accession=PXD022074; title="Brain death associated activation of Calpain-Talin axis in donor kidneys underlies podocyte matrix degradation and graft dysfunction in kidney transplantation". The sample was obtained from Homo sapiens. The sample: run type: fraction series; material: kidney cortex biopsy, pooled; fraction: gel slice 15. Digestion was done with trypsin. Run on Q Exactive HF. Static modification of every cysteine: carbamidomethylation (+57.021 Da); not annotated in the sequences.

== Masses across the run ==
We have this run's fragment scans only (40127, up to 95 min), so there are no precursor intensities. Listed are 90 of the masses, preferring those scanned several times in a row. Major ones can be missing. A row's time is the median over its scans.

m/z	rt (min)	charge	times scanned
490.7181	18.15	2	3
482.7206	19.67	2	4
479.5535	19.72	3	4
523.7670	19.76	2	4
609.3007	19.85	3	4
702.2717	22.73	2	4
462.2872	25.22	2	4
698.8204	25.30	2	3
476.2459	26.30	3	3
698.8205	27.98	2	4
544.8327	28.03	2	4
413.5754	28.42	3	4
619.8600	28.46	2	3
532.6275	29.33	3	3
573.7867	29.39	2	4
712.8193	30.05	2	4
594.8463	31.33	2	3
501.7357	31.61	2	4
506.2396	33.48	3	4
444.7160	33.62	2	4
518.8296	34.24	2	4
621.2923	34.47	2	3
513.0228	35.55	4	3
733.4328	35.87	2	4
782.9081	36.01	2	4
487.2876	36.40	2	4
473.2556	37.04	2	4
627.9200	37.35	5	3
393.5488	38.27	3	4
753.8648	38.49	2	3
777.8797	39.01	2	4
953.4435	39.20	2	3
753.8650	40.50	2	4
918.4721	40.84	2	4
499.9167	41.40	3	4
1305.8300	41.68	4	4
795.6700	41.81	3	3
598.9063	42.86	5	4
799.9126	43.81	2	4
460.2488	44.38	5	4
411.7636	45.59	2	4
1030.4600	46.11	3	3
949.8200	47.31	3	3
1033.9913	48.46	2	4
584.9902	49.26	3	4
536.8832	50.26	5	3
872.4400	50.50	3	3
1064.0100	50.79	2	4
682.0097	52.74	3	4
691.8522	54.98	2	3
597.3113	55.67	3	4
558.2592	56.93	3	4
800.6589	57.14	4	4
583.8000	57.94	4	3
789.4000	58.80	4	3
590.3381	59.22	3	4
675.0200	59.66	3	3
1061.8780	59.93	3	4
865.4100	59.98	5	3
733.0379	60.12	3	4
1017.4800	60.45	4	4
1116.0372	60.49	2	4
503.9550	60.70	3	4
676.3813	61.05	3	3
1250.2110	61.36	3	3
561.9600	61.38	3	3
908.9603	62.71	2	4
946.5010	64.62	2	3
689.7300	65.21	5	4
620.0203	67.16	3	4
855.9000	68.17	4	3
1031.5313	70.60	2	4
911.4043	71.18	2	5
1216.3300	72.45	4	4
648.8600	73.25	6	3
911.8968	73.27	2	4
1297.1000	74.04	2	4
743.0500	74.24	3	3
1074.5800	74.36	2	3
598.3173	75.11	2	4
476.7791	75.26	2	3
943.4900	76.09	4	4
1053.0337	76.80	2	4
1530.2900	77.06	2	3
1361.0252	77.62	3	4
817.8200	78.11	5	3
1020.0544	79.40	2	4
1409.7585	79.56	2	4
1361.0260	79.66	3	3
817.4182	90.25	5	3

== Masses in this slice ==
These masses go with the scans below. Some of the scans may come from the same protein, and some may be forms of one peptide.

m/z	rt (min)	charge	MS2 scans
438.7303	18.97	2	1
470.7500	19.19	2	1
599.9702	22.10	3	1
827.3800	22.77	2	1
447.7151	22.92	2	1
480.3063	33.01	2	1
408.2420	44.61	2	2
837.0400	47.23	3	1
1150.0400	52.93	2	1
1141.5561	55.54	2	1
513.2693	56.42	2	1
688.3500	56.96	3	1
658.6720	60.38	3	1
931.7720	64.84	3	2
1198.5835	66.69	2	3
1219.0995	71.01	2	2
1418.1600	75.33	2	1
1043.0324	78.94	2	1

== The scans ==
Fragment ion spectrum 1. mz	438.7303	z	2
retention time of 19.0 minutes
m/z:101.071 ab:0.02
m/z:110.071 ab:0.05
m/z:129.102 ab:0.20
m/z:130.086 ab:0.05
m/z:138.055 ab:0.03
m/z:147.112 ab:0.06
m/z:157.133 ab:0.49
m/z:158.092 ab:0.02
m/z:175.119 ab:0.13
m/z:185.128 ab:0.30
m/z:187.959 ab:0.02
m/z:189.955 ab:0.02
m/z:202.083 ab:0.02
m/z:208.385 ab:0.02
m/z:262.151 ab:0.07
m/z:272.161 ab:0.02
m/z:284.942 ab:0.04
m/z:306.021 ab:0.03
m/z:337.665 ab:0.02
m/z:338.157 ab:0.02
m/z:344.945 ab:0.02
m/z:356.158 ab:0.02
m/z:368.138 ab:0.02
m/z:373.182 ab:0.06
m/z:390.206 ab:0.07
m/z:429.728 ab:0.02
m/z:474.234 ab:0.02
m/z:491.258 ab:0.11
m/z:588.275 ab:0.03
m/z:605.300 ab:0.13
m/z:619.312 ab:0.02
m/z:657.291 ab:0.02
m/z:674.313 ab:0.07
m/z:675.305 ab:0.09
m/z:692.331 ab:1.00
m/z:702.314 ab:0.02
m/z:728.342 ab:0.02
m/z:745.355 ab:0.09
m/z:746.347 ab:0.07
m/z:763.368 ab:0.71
Match: IASNTQSR (99%)
Source protein: Chitinase-3-like protein 1 (CHI3L1, P36222)
Peak identities:
ion	m/z
y1	175.119
y2	262.151
y3	390.206
y4	491.258
y5	605.300
y6	692.331
y7	763.368
b2	185.128
b3	272.161
y1-NH3	158.092
y3-NH3	373.182
y4-NH3	474.234
y5-NH3	588.275
y6-NH3	675.305
y6-H2O²⁺	337.665
y6-NH3²⁺	338.157
y7-H2O	745.355
y7-NH3	746.347
a2	157.133
precursor-H2O²⁺	429.728
SN internal	202.083
imm(Q)	101.071

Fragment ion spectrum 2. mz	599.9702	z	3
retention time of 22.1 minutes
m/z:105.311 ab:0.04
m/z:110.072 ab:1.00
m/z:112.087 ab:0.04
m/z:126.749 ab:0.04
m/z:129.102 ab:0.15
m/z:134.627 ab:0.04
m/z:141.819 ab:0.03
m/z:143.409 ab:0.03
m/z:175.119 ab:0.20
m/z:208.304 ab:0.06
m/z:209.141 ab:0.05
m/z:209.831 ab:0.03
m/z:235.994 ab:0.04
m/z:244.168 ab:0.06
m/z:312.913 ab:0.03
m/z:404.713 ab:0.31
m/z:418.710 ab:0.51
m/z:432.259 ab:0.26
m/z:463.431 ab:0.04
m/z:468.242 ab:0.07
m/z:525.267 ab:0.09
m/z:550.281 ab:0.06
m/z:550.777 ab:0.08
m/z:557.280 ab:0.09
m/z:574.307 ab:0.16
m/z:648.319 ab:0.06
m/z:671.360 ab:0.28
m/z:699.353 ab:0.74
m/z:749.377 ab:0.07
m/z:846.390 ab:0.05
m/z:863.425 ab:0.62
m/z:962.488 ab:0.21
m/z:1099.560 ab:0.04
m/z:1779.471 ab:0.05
Match: R(+14.02)ASGAGGQHVNTTDSAVR (30%)
Source protein: Peptide chain release factor 1-like, mitochondrial (MTRF1L, Q9UGC7), if the peptide is right
Peak identities:
ion	m/z
y1	175.119
y4	432.259
y6	648.319
y7	749.377
y8	863.425
y9	962.488
y10	1099.560
y10²⁺	550.281
b8	699.353
b9²⁺	418.710
b10²⁺	468.242
b11²⁺	525.267
y8-NH3	846.390
a8	671.360
imm(H)	110.072
imm(R-NH3)	112.087

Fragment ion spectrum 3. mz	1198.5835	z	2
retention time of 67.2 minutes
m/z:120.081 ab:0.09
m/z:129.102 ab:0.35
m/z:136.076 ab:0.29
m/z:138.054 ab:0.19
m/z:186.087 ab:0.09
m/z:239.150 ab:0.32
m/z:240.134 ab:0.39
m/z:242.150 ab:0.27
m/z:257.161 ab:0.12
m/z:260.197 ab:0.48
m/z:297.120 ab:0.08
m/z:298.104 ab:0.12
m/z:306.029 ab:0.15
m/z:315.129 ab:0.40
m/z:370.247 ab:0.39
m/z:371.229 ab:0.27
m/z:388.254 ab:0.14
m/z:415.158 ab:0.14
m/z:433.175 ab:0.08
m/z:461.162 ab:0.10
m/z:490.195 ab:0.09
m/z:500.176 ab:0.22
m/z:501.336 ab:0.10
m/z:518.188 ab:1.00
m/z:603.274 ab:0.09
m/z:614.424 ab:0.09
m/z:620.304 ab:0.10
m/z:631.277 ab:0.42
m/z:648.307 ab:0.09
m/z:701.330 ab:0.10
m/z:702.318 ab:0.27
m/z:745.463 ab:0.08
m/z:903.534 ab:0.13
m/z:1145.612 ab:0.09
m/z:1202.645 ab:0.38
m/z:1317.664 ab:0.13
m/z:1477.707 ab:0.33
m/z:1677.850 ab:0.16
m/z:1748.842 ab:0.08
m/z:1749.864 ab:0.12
Match: QGEYGLASICN(+0.98)GGGGASAMLIQKL (99%)
Source protein: Acetyl-CoA acetyltransferase, mitochondrial (ACAT1, P24752)
Peak identities:
ion	m/z
y2	260.197
y3	388.254
y4	501.336
y5	614.424
y6	745.463
y8	903.534
y12	1145.612
y13	1202.645
y14	1317.664
y15	1477.707
y17	1677.850
y18	1748.842
b2	186.087
b3	315.129
b6	648.307
y3-H2O	370.247
y3-NH3	371.229
b3-H2O	297.120
b3-NH3	298.104
b4-NH3	461.162
b5-NH3	518.188
b6-NH3	631.277
b7-H2O	701.330
b7-NH3	702.318
a6	620.304
IQ internal	242.150
QK internal	257.161
imm(Y)	136.076

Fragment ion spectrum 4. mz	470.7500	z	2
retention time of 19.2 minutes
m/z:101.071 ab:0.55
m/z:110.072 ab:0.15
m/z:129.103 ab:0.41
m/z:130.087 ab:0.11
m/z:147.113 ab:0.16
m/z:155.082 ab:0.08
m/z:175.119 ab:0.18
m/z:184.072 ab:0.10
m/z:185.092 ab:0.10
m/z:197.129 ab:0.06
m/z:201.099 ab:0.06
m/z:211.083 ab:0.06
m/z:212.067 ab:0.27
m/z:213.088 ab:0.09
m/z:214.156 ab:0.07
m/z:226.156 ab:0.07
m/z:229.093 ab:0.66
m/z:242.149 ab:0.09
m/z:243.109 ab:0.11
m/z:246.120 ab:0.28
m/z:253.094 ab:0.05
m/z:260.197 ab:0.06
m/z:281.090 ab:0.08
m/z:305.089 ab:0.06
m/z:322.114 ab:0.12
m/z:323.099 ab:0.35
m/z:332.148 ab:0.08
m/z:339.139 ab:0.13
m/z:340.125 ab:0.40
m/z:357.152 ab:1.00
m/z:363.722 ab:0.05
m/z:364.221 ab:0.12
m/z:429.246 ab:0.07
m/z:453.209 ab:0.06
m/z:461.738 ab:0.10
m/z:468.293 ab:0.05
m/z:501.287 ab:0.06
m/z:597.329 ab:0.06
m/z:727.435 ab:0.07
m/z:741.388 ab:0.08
Match: QAGSEAHLK (90%)
Source protein: Peptide chain release factor 1-like, mitochondrial (MTRF1L, Q9UGC7)
Peak identities:
ion	m/z
y1	147.113
y2	260.197
y4	468.293
y5	597.329
y7	741.388
y1-H2O	129.103
y1-NH3	130.087
b7-H2O²⁺	332.148
a1	101.071
precursor-H2O²⁺	461.738
imm(H)	110.072

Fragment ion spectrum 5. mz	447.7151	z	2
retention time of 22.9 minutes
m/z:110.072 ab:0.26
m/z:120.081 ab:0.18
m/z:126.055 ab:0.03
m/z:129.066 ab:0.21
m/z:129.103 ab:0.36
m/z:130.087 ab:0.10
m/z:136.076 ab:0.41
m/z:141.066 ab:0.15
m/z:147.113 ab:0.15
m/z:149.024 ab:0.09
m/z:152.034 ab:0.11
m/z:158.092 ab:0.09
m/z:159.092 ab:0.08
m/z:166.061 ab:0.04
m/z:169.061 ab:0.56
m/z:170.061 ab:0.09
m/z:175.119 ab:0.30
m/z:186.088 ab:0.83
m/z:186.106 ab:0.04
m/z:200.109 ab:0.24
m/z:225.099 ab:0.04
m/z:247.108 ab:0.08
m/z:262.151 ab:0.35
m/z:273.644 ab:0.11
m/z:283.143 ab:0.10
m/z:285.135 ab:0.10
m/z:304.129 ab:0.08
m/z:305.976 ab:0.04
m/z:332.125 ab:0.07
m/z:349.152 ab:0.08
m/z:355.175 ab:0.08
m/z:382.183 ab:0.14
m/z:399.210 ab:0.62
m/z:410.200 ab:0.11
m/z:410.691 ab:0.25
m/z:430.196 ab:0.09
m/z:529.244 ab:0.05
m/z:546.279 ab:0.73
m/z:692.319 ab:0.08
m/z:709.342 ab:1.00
Match: GQYFHSR (99%)
Source protein: Flavin-containing monooxygenase 1 (FMO1, Q01740) (or a close relative)
Peak identities:
ion	m/z
y1	175.119
y2	262.151
y3	399.210
y4	546.279
y4²⁺	273.644
y5	709.342
y5²⁺	355.175
b2	186.088
b3	349.152
y3-NH3	382.183
y5-NH3	692.319
y6-H2O²⁺	410.200
y6-NH3²⁺	410.691
b2-NH3	169.061
b3-NH3	332.125
a2	158.092
HS internal	225.099
FH internal	285.135
imm(H)	110.072
imm(F)	120.081
imm(Y)	136.076

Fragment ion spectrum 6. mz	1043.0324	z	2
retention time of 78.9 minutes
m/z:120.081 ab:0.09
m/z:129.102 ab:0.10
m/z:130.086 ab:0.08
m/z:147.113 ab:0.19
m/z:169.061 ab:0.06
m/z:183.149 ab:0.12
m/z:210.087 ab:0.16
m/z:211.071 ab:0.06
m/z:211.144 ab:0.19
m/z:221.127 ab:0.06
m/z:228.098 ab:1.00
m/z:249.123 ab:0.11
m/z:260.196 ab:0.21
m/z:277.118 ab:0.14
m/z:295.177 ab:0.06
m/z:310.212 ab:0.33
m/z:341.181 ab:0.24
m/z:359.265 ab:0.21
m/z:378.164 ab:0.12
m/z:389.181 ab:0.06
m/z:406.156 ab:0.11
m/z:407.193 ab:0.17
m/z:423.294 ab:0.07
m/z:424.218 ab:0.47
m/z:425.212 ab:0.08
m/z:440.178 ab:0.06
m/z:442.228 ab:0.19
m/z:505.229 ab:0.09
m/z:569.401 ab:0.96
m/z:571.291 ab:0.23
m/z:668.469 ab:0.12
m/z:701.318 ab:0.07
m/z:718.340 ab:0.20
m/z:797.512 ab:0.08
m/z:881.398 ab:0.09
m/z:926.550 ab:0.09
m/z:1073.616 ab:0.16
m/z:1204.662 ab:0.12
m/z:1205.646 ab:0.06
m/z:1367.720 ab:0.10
Match: (+42.01)-ANITFEYMFEEVPIVIK (85%)
Source protein: Eukaryotic translation initiation factor 3 subunit H (EIF3H, O15372)
Peak identities:
ion	m/z
y1	147.113
y2	260.196
y3	359.265
y5	569.401
y6	668.469
y7	797.512
y8	926.550
y9	1073.616
y10	1204.662
y11	1367.720
b2	228.098
b3	341.181
b4	442.228
b6	718.340
b7	881.398
y1-H2O	129.102
y1-NH3	130.086
b2-H2O	210.087
b2-NH3	211.071
b4-H2O	424.218
b5-H2O	571.291
b6-NH3	701.318
PI-CO internal	183.149
PI internal	211.144
TF-CO internal	221.127
TF internal	249.123
FE internal	277.118
VPI internal	310.212
TFE internal	378.164
PIVI internal	423.294
FEY internal	440.178
FEEV internal	505.229
imm(F)	120.081

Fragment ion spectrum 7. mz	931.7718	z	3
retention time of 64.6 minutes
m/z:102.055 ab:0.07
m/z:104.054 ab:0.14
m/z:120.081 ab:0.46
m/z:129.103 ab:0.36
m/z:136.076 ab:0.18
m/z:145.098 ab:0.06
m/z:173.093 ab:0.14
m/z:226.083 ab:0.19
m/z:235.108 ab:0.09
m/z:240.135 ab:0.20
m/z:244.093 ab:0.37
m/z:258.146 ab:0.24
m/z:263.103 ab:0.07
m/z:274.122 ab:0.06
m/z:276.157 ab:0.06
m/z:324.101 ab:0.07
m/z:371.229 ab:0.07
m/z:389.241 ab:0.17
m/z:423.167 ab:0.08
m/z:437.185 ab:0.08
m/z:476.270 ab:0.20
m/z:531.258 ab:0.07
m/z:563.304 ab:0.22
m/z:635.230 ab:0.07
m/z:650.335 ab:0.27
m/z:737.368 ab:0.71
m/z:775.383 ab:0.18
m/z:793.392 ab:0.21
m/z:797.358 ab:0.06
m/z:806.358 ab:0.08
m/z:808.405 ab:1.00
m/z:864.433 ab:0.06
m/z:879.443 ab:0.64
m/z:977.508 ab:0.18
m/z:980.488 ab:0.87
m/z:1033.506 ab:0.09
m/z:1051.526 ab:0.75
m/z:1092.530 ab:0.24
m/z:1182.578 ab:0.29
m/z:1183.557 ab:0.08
Match: EKLCYVALDFENEMATAASSSSLEK (99%)
Source protein: Actin, aortic smooth muscle (ACTA2, P62736) (or a close relative)
Peak identities:
ion	m/z
y2	276.157
y3	389.241
y4	476.270
y5	563.304
y6	650.335
y7	737.368
y8	808.405
y9	879.443
y10	980.488
y11	1051.526
y12	1182.578
b2	258.146
b3	371.229
b4	531.258
b6	793.392
b7	864.433
b8	977.508
b9	1092.530
y1-H2O	129.103
y11-H2O	1033.506
b2-H2O	240.135
b6-H2O	775.383
b13-H2O²⁺	797.358
a1	102.055
AT-CO internal	145.098
AT internal	173.093
EN-H2O internal	226.083
DF-CO internal	235.108
EN internal	244.093
DF internal	263.103
LC internal	274.122
CY internal	324.101
CYV internal	423.167
LCY internal	437.185
imm(M)	104.054
imm(F)	120.081
imm(Y)	136.076

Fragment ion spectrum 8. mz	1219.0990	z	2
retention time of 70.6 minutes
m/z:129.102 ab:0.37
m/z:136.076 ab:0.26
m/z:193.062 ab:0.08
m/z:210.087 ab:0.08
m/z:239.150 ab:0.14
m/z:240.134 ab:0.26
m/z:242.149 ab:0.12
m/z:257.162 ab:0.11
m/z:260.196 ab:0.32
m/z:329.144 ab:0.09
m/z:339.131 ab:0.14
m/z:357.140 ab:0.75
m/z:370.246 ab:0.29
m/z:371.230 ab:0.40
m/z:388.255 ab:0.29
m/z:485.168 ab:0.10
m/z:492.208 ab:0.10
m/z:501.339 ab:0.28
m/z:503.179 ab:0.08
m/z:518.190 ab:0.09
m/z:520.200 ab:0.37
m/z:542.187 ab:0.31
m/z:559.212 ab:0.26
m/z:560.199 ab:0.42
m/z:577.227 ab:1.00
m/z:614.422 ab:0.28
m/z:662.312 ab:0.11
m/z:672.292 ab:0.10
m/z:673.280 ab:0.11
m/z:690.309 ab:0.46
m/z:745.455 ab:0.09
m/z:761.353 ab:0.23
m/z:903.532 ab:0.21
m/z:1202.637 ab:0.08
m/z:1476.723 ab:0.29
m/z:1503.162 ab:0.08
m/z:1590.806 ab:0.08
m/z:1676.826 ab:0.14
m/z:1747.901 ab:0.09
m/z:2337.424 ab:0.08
Against scan 3, this peptide measures about 41.03 Da heavier. The peaks in common include that scan's y2, y3, y4, y5, y6, y8 and y13.
Match: (+42.01)-QGEYGLASICNGGGGASAMLIQKL (90%)
Source protein: Acetyl-CoA acetyltransferase, mitochondrial (ACAT1, P24752)
Peak identities:
ion	m/z
y2	260.196
y3	388.255
y4	501.339
y5	614.422
y6	745.455
y8	903.532
y13	1202.637
y15	1476.723
y17	1676.826
y18	1747.901
b3	357.140
b4	520.200
b5	577.227
b6	690.309
b7	761.353
y3-H2O	370.246
y3-NH3	371.230
b2-H2O	210.087
b3-H2O	339.131
b4-NH3	503.179
b5-H2O	559.212
b5-NH3	560.199
b6-H2O	672.292
b6-NH3	673.280
a3	329.144
a4	492.208
a6	662.312
IQ internal	242.149
QK internal	257.162
imm(Y)	136.076

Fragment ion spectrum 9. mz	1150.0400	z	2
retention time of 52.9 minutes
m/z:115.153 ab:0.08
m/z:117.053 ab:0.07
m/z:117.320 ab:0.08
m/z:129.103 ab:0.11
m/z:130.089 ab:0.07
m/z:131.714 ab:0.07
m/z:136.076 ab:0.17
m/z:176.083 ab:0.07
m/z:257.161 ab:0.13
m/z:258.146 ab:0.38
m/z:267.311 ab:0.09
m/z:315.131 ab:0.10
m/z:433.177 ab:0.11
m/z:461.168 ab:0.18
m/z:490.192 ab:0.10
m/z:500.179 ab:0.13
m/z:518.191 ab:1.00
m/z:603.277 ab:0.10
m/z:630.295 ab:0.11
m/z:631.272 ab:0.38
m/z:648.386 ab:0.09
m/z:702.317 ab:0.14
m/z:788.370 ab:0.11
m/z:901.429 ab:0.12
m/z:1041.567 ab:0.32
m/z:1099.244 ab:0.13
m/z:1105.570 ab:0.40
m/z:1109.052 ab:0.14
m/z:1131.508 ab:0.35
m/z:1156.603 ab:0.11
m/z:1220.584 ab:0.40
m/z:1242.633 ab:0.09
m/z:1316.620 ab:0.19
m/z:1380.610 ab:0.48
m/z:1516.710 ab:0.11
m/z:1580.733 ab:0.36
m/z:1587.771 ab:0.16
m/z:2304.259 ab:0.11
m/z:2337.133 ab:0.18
Relative to scan 3, the neutral mass is about 97.09 Da lighter. Shared peaks include that scan's b3. Shifted by that mass: scan 3's y6 to 648.386 (y5 here), y13 to 1105.570 (y12 here), y14 to 1220.584 (y13 here), y15 to 1380.610 (y14 here), y17 to 1580.733 (y16 here).
Match: QGEYGLASICN(+0.98)GGGGASAM(+15.99)LIQK (90%)
Source protein: Acetyl-CoA acetyltransferase, mitochondrial (ACAT1, P24752)
Peak identities:
ion	m/z
y5	648.386
y12	1105.570
y13	1220.584
y14	1380.610
y16	1580.733
b3	315.131
y1-H2O	129.103
y1-NH3	130.089
y2-H2O	257.161
y2-NH3	258.146
y12-CH4SO	1041.567
y14-CH4SO	1316.620
y17-CH4SO	1587.771
b4-NH3	461.168
b5-NH3	518.191
b6-H2O	630.295
b6-NH3	631.272
b7-NH3	702.317
b8-H2O	788.370
b9-H2O	901.429
imm(Y)	136.076

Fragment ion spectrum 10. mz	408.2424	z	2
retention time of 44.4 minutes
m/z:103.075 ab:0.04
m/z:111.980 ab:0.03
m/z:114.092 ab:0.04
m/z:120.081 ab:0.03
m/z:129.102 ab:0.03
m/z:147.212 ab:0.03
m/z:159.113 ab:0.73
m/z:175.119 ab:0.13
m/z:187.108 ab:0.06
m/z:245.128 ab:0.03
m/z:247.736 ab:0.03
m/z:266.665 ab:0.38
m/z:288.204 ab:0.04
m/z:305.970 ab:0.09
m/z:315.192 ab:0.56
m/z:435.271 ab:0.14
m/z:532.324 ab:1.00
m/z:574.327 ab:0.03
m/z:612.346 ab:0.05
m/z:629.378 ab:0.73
Match: SVPPFLR (99%)
Source protein: Chitinase-3-like protein 1 (CHI3L1, P36222)
Peak identities:
ion	m/z
y1	175.119
y2	288.204
y3	435.271
y4	532.324
y4²⁺	266.665
y5	629.378
y5²⁺	315.192
b2	187.108
y5-NH3	612.346
a2	159.113
PF internal	245.128
imm(F)	120.081

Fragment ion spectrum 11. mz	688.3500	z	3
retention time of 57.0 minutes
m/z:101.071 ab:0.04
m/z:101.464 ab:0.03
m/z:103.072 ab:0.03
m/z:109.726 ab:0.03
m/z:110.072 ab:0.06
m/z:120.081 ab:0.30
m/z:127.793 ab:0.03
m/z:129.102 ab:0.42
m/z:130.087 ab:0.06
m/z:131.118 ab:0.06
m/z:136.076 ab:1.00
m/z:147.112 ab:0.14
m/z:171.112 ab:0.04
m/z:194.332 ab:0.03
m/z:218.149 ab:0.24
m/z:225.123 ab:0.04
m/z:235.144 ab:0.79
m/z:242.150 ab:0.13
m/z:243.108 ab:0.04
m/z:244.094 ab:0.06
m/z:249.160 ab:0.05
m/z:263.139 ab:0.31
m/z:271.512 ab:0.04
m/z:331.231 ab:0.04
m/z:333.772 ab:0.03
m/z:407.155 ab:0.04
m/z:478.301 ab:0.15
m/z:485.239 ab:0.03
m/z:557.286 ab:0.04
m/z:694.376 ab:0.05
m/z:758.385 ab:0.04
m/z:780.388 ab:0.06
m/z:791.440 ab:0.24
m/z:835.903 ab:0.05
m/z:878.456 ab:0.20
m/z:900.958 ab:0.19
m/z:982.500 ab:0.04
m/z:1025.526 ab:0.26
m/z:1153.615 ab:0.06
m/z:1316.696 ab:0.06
Match: VYLQNEYKFSPTDFLAK (90%)
Source protein: Leucine-rich PPR motif-containing protein, mitochondrial (LRPPRC, P42704)
Peak identities:
ion	m/z
y1	147.112
y2	218.149
y3	331.231
y4	478.301
y6	694.376
y7	791.440
y8	878.456
y9	1025.526
y10	1153.615
y11	1316.696
y13²⁺	780.388
y15²⁺	900.958
y16²⁺	982.500
b2	263.139
y1-H2O	129.102
y1-NH3	130.087
y14-NH3²⁺	835.903
a2	235.144
LQ internal	242.150
QN internal	243.108
NE internal	244.094
NEY internal	407.155
imm(Q)	101.071
imm(F)	120.081
imm(Y)	136.076

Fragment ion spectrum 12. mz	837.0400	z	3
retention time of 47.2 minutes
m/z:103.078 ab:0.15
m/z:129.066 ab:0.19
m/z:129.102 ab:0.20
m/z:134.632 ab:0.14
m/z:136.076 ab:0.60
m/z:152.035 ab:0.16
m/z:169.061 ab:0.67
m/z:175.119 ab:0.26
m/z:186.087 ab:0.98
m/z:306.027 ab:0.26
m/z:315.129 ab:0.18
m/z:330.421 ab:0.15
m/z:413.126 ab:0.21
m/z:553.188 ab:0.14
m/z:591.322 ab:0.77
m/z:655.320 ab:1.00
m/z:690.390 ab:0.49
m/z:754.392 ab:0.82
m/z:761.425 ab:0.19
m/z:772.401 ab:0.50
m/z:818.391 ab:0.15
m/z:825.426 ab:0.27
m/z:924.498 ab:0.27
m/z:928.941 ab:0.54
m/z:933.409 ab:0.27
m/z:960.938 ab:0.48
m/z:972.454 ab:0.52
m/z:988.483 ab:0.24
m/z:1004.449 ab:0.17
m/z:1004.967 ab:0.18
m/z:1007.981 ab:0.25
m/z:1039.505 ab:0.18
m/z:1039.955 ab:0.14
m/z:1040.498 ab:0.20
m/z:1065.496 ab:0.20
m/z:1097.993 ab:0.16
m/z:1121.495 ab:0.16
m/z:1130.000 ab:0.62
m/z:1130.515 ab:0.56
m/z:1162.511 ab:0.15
Match: GQEDASPDRFSN(+0.98)TDYAVGYM(+15.99)LR (35%); GQEDASPDRFSNTDYAVGYM(+15.99)LR with an M+1 precursor (15%)
Source protein: Chitinase-3-like protein 1 (CHI3L1, P36222), if the peptide is right
Peak identities (top candidate):
ion	m/z
y1	175.119
y5	655.320
y6	754.392
y7	825.426
y8	988.483
y17²⁺	1004.967
y19²⁺	1097.993
y20²⁺	1162.511
b2	186.087
b3	315.129
y5-CH4SO	591.322
y6-CH4SO	690.390
y7-CH4SO	761.425
y8-CH4SO	924.498
y20-CH4SO²⁺	1130.515
b2-NH3	169.061
b4-NH3	413.126
imm(Y)	136.076

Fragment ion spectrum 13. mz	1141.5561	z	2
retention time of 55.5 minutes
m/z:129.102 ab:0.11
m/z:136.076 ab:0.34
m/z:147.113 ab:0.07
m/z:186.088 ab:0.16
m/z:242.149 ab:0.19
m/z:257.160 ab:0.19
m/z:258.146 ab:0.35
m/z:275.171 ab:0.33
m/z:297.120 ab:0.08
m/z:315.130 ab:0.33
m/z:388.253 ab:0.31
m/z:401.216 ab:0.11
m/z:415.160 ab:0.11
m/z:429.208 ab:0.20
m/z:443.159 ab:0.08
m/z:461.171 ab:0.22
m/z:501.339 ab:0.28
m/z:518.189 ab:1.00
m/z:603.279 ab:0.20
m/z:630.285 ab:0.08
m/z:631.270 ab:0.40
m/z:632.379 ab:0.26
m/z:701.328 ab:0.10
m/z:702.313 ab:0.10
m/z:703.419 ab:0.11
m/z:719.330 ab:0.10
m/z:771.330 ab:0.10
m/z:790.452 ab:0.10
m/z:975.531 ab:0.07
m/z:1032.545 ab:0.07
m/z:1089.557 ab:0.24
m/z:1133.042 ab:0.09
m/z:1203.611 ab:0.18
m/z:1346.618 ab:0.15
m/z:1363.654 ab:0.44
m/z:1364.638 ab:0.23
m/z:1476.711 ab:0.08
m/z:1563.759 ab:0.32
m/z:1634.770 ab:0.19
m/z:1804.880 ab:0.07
Against scan 9, the neutral mass is about 16.97 Da lighter. Shared peaks include that scan's b3. Shifted by that mass: scan 9's y13 to 1203.611, y14 to 1363.654, y16 to 1563.759.
Match: QGEYGLASICNGGGGASAMLIQK (90%)
Source protein: Acetyl-CoA acetyltransferase, mitochondrial (ACAT1, P24752)
Peak identities:
ion	m/z
y1	147.113
y2	275.171
y3	388.253
y4	501.339
y5	632.379
y6	703.419
y7	790.452
y10	975.531
y11	1032.545
y12	1089.557
y13	1203.611
y14	1363.654
y15	1476.711
y16	1563.759
y17	1634.770
y19	1804.880
b2	186.088
b3	315.130
b7	719.330
y1-H2O	129.102
y2-H2O	257.160
y2-NH3	258.146
y14-NH3	1346.618
b3-H2O	297.120
b4-NH3	461.171
b5-NH3	518.189
b6-H2O	630.285
b6-NH3	631.270
b7-H2O	701.328
b7-NH3	702.313
precursor-NH3²⁺	1133.042
IQ internal	242.149
imm(Y)	136.076

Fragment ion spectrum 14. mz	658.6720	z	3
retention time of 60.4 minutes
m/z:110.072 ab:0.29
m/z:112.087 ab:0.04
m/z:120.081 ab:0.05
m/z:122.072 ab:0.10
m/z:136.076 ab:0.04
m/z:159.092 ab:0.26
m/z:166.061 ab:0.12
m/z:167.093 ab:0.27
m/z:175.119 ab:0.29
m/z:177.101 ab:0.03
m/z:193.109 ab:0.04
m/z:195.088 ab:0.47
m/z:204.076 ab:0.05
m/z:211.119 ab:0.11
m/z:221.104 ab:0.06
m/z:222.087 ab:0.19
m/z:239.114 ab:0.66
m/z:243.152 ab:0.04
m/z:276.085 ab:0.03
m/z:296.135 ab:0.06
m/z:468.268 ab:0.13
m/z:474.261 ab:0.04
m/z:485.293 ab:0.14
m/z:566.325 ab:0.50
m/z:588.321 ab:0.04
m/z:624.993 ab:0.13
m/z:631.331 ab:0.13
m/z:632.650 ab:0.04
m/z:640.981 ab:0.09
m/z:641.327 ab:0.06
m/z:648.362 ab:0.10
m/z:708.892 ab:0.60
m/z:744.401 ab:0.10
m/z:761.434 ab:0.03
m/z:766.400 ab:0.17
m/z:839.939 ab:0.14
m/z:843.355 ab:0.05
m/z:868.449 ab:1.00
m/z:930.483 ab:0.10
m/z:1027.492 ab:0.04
Match: THGFDGLDLAWLYPGRR (99%)
Source protein: Chitinase-3-like protein 1 (CHI3L1, P36222)
Peak identities:
ion	m/z
y1	175.119
y4	485.293
y4²⁺	243.152
y5	648.362
y6	761.434
y7²⁺	474.261
y9²⁺	566.325
y12²⁺	708.892
y13²⁺	766.400
y14²⁺	839.939
y15²⁺	868.449
b2	239.114
b3	296.135
b8	843.355
b10	1027.492
y4-NH3	468.268
y5-NH3	631.331
y7-NH3	930.483
b2-H2O	221.104
a2	211.119
HG-CO internal	167.093
HG internal	195.088
imm(H)	110.072
imm(R-NH3)	112.087
imm(F)	120.081
imm(Y)	136.076
imm(W)	159.092

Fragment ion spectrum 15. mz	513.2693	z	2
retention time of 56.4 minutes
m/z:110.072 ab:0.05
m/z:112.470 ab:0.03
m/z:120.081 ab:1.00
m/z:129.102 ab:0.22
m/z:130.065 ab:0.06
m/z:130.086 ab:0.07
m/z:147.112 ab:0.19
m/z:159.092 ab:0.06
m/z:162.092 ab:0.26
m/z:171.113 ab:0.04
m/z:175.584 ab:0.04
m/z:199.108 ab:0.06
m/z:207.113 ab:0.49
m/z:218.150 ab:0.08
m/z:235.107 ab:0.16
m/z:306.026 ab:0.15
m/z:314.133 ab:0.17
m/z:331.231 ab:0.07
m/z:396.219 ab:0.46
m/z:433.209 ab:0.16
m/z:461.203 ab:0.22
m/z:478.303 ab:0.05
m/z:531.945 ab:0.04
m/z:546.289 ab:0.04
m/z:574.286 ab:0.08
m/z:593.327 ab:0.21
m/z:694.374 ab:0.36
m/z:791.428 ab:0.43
Compared with scan 11, this peptide measures about 1037.50 Da lighter. Shared peaks include that scan's y1, y2, y3, y4, y6 and y7.
Match: FSPTDFLAK (99%)
Source protein: Leucine-rich PPR motif-containing protein, mitochondrial (LRPPRC, P42704)
Peak identities:
ion	m/z
y1	147.112
y2	218.150
y3	331.231
y4	478.303
y5	593.327
y6	694.374
y7	791.428
y7²⁺	396.219
b2	235.107
b4	433.209
y1-H2O	129.102
y1-NH3	130.086
a2	207.113
PT-CO internal	171.113
PT internal	199.108
PTD internal	314.133
PTDF internal	461.203
PTDFL internal	574.286
imm(F)	120.081

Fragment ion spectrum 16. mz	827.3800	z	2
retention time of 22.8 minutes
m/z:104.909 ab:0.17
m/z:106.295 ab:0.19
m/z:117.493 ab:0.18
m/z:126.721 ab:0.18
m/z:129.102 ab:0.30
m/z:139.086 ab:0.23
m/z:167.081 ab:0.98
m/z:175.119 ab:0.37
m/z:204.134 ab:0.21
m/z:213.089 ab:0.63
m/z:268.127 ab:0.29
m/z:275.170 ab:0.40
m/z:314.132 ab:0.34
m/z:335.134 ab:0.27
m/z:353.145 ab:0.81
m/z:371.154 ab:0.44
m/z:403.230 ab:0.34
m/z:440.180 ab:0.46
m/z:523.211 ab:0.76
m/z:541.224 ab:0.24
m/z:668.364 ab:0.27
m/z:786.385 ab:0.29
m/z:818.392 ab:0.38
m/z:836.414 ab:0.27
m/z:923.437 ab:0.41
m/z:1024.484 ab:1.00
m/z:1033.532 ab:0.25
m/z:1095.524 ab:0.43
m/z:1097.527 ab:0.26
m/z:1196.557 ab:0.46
Match: (+26.02)-EGTGSTATSSSSTAGAAGK (90%)
Source protein: Eukaryotic translation initiation factor 3 subunit H (EIF3H, O15372)
Peak identities:
ion	m/z
y2	204.134
y3	275.170
y5	403.230
y10	836.414
y11	923.437
y12	1024.484
y13	1095.524
y14	1196.557
b2	213.089
b3	314.132
b4	371.154
y1-H2O	129.102
b4-H2O	353.145
b5-H2O	440.180
b6-H2O	541.224
precursor-H2O²⁺	818.392

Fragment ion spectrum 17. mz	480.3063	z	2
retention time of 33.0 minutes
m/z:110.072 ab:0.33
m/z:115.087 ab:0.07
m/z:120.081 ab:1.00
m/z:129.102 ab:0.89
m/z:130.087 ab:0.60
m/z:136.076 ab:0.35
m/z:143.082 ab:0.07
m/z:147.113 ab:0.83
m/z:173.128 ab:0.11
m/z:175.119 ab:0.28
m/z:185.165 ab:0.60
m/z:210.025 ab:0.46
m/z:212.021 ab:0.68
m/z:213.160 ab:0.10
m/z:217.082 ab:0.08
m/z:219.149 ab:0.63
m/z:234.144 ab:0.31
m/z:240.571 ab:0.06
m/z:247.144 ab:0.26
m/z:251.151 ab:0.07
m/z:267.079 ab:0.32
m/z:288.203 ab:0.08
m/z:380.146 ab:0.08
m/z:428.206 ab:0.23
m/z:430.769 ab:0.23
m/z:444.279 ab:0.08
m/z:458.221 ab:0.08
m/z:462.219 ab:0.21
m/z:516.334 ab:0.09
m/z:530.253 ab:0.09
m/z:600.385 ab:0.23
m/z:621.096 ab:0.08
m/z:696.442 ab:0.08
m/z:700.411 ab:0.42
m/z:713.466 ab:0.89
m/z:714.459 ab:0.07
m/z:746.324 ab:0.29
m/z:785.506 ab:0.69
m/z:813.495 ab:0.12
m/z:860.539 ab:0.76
Match: VFIRPSIK (99%)
Source protein: Flavin-containing monooxygenase 1 (FMO1, Q01740)
Peak identities:
ion	m/z
y1	147.113
y4	444.279
y5	600.385
y6	713.466
y7	860.539
y7²⁺	430.769
b2	247.144
b4	516.334
b6	700.411
b7	813.495
y1-H2O	129.102
y1-NH3	130.087
y6-NH3	696.442
a2	219.149
a7	785.506
imm(F)	120.081

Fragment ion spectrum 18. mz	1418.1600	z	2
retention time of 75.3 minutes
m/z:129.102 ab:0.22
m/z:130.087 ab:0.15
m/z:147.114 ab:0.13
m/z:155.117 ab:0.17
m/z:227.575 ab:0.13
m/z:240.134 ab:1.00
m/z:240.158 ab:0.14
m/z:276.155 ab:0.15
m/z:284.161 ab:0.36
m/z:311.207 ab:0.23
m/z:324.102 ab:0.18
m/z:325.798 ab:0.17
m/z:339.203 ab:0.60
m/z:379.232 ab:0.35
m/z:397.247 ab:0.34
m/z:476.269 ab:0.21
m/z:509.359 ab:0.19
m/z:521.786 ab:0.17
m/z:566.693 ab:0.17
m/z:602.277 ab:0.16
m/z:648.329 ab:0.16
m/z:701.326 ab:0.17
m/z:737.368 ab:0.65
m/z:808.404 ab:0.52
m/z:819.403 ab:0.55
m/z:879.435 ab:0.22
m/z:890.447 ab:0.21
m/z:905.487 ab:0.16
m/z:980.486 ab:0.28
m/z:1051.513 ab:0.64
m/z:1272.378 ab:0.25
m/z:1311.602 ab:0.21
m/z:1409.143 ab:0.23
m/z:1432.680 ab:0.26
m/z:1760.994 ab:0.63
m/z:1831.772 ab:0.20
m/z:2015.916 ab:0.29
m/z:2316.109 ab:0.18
Match: (+26.02)-EKLCYVALDFENEM(+15.99)ATAASSSSLEK (45%)
Source protein: Actin, aortic smooth muscle (ACTA2, P62736) (or a close relative), if the peptide is right
Peak identities:
ion	m/z
y1	147.114
y2	276.155
y4	476.269
y7	737.368
y8	808.404
y9	879.435
y10	980.486
y11	1051.513
b2	284.161
b3	397.247
b6	819.403
b7	890.447
y1-H2O	129.102
y1-NH3	130.087
b3-H2O	379.232
precursor-H2O²⁺	1409.143
CY internal	324.102

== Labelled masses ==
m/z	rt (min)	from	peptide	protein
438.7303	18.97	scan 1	IASNTQSR	CHI3L1
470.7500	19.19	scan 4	QAGSEAHLK	MTRF1L
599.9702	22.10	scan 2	R(+14.02)ASGAGGQHVNTTDSAVR (only a guess)	MTRF1L, if the peptide is right
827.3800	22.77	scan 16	(+26.02)-EGTGSTATSSSSTAGAAGK	EIF3H
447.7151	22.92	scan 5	GQYFHSR	FMO1 (or a close relative)
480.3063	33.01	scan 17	VFIRPSIK	FMO1
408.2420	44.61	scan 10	SVPPFLR	CHI3L1
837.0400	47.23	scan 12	GQEDASPDRFSN(+0.98)TDYAVGYM(+15.99)LR (only a guess)	CHI3L1, if the peptide is right
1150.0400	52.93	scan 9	QGEYGLASICN(+0.98)GGGGASAM(+15.99)LIQK	ACAT1
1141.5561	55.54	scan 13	QGEYGLASICNGGGGASAMLIQK	ACAT1
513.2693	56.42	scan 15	FSPTDFLAK	LRPPRC
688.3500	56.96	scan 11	VYLQNEYKFSPTDFLAK	LRPPRC
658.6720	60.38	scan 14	THGFDGLDLAWLYPGRR	CHI3L1
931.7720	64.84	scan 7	EKLCYVALDFENEMATAASSSSLEK	ACTA2 (or a close relative)
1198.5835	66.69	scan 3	QGEYGLASICN(+0.98)GGGGASAMLIQKL	ACAT1
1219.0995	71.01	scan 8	(+42.01)-QGEYGLASICNGGGGASAMLIQKL	ACAT1
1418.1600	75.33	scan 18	(+26.02)-EKLCYVALDFENEM(+15.99)ATAASSSSLEK (only a guess)	ACTA2 (or a close relative), if the peptide is right
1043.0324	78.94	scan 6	(+42.01)-ANITFEYMFEEVPIVIK	EIF3H

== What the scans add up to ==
- Scans 1, 10 and 14: 3 peptides of Chitinase-3-like protein 1 (CHI3L1, P36222). These scans cover residues 109-116 and 122-145 of its 383 residues. Scan 12 may belong here too.
- Scans 3, 8, 9 and 13: 2 peptides of Acetyl-CoA acetyltransferase, mitochondrial (ACAT1, P24752). These scans cover residues 404-427 of its 427 residues.
- Scans 5 and 17: 2 peptides of Flavin-containing monooxygenase 1 (FMO1, Q01740). These scans cover residues 168-174 and 297-304 of its 532 residues. 1 of the peptides could also come from a close relative.
- Scans 6 and 16: 2 peptides of Eukaryotic translation initiation factor 3 subunit H (EIF3H, O15372). These scans cover residues 6-24 and 190-206 of its 352 residues.
- Scans 11 and 15: 2 peptides of Leucine-rich PPR motif-containing protein, mitochondrial (LRPPRC, P42704). These scans cover residues 171-187 of its 1394 residues.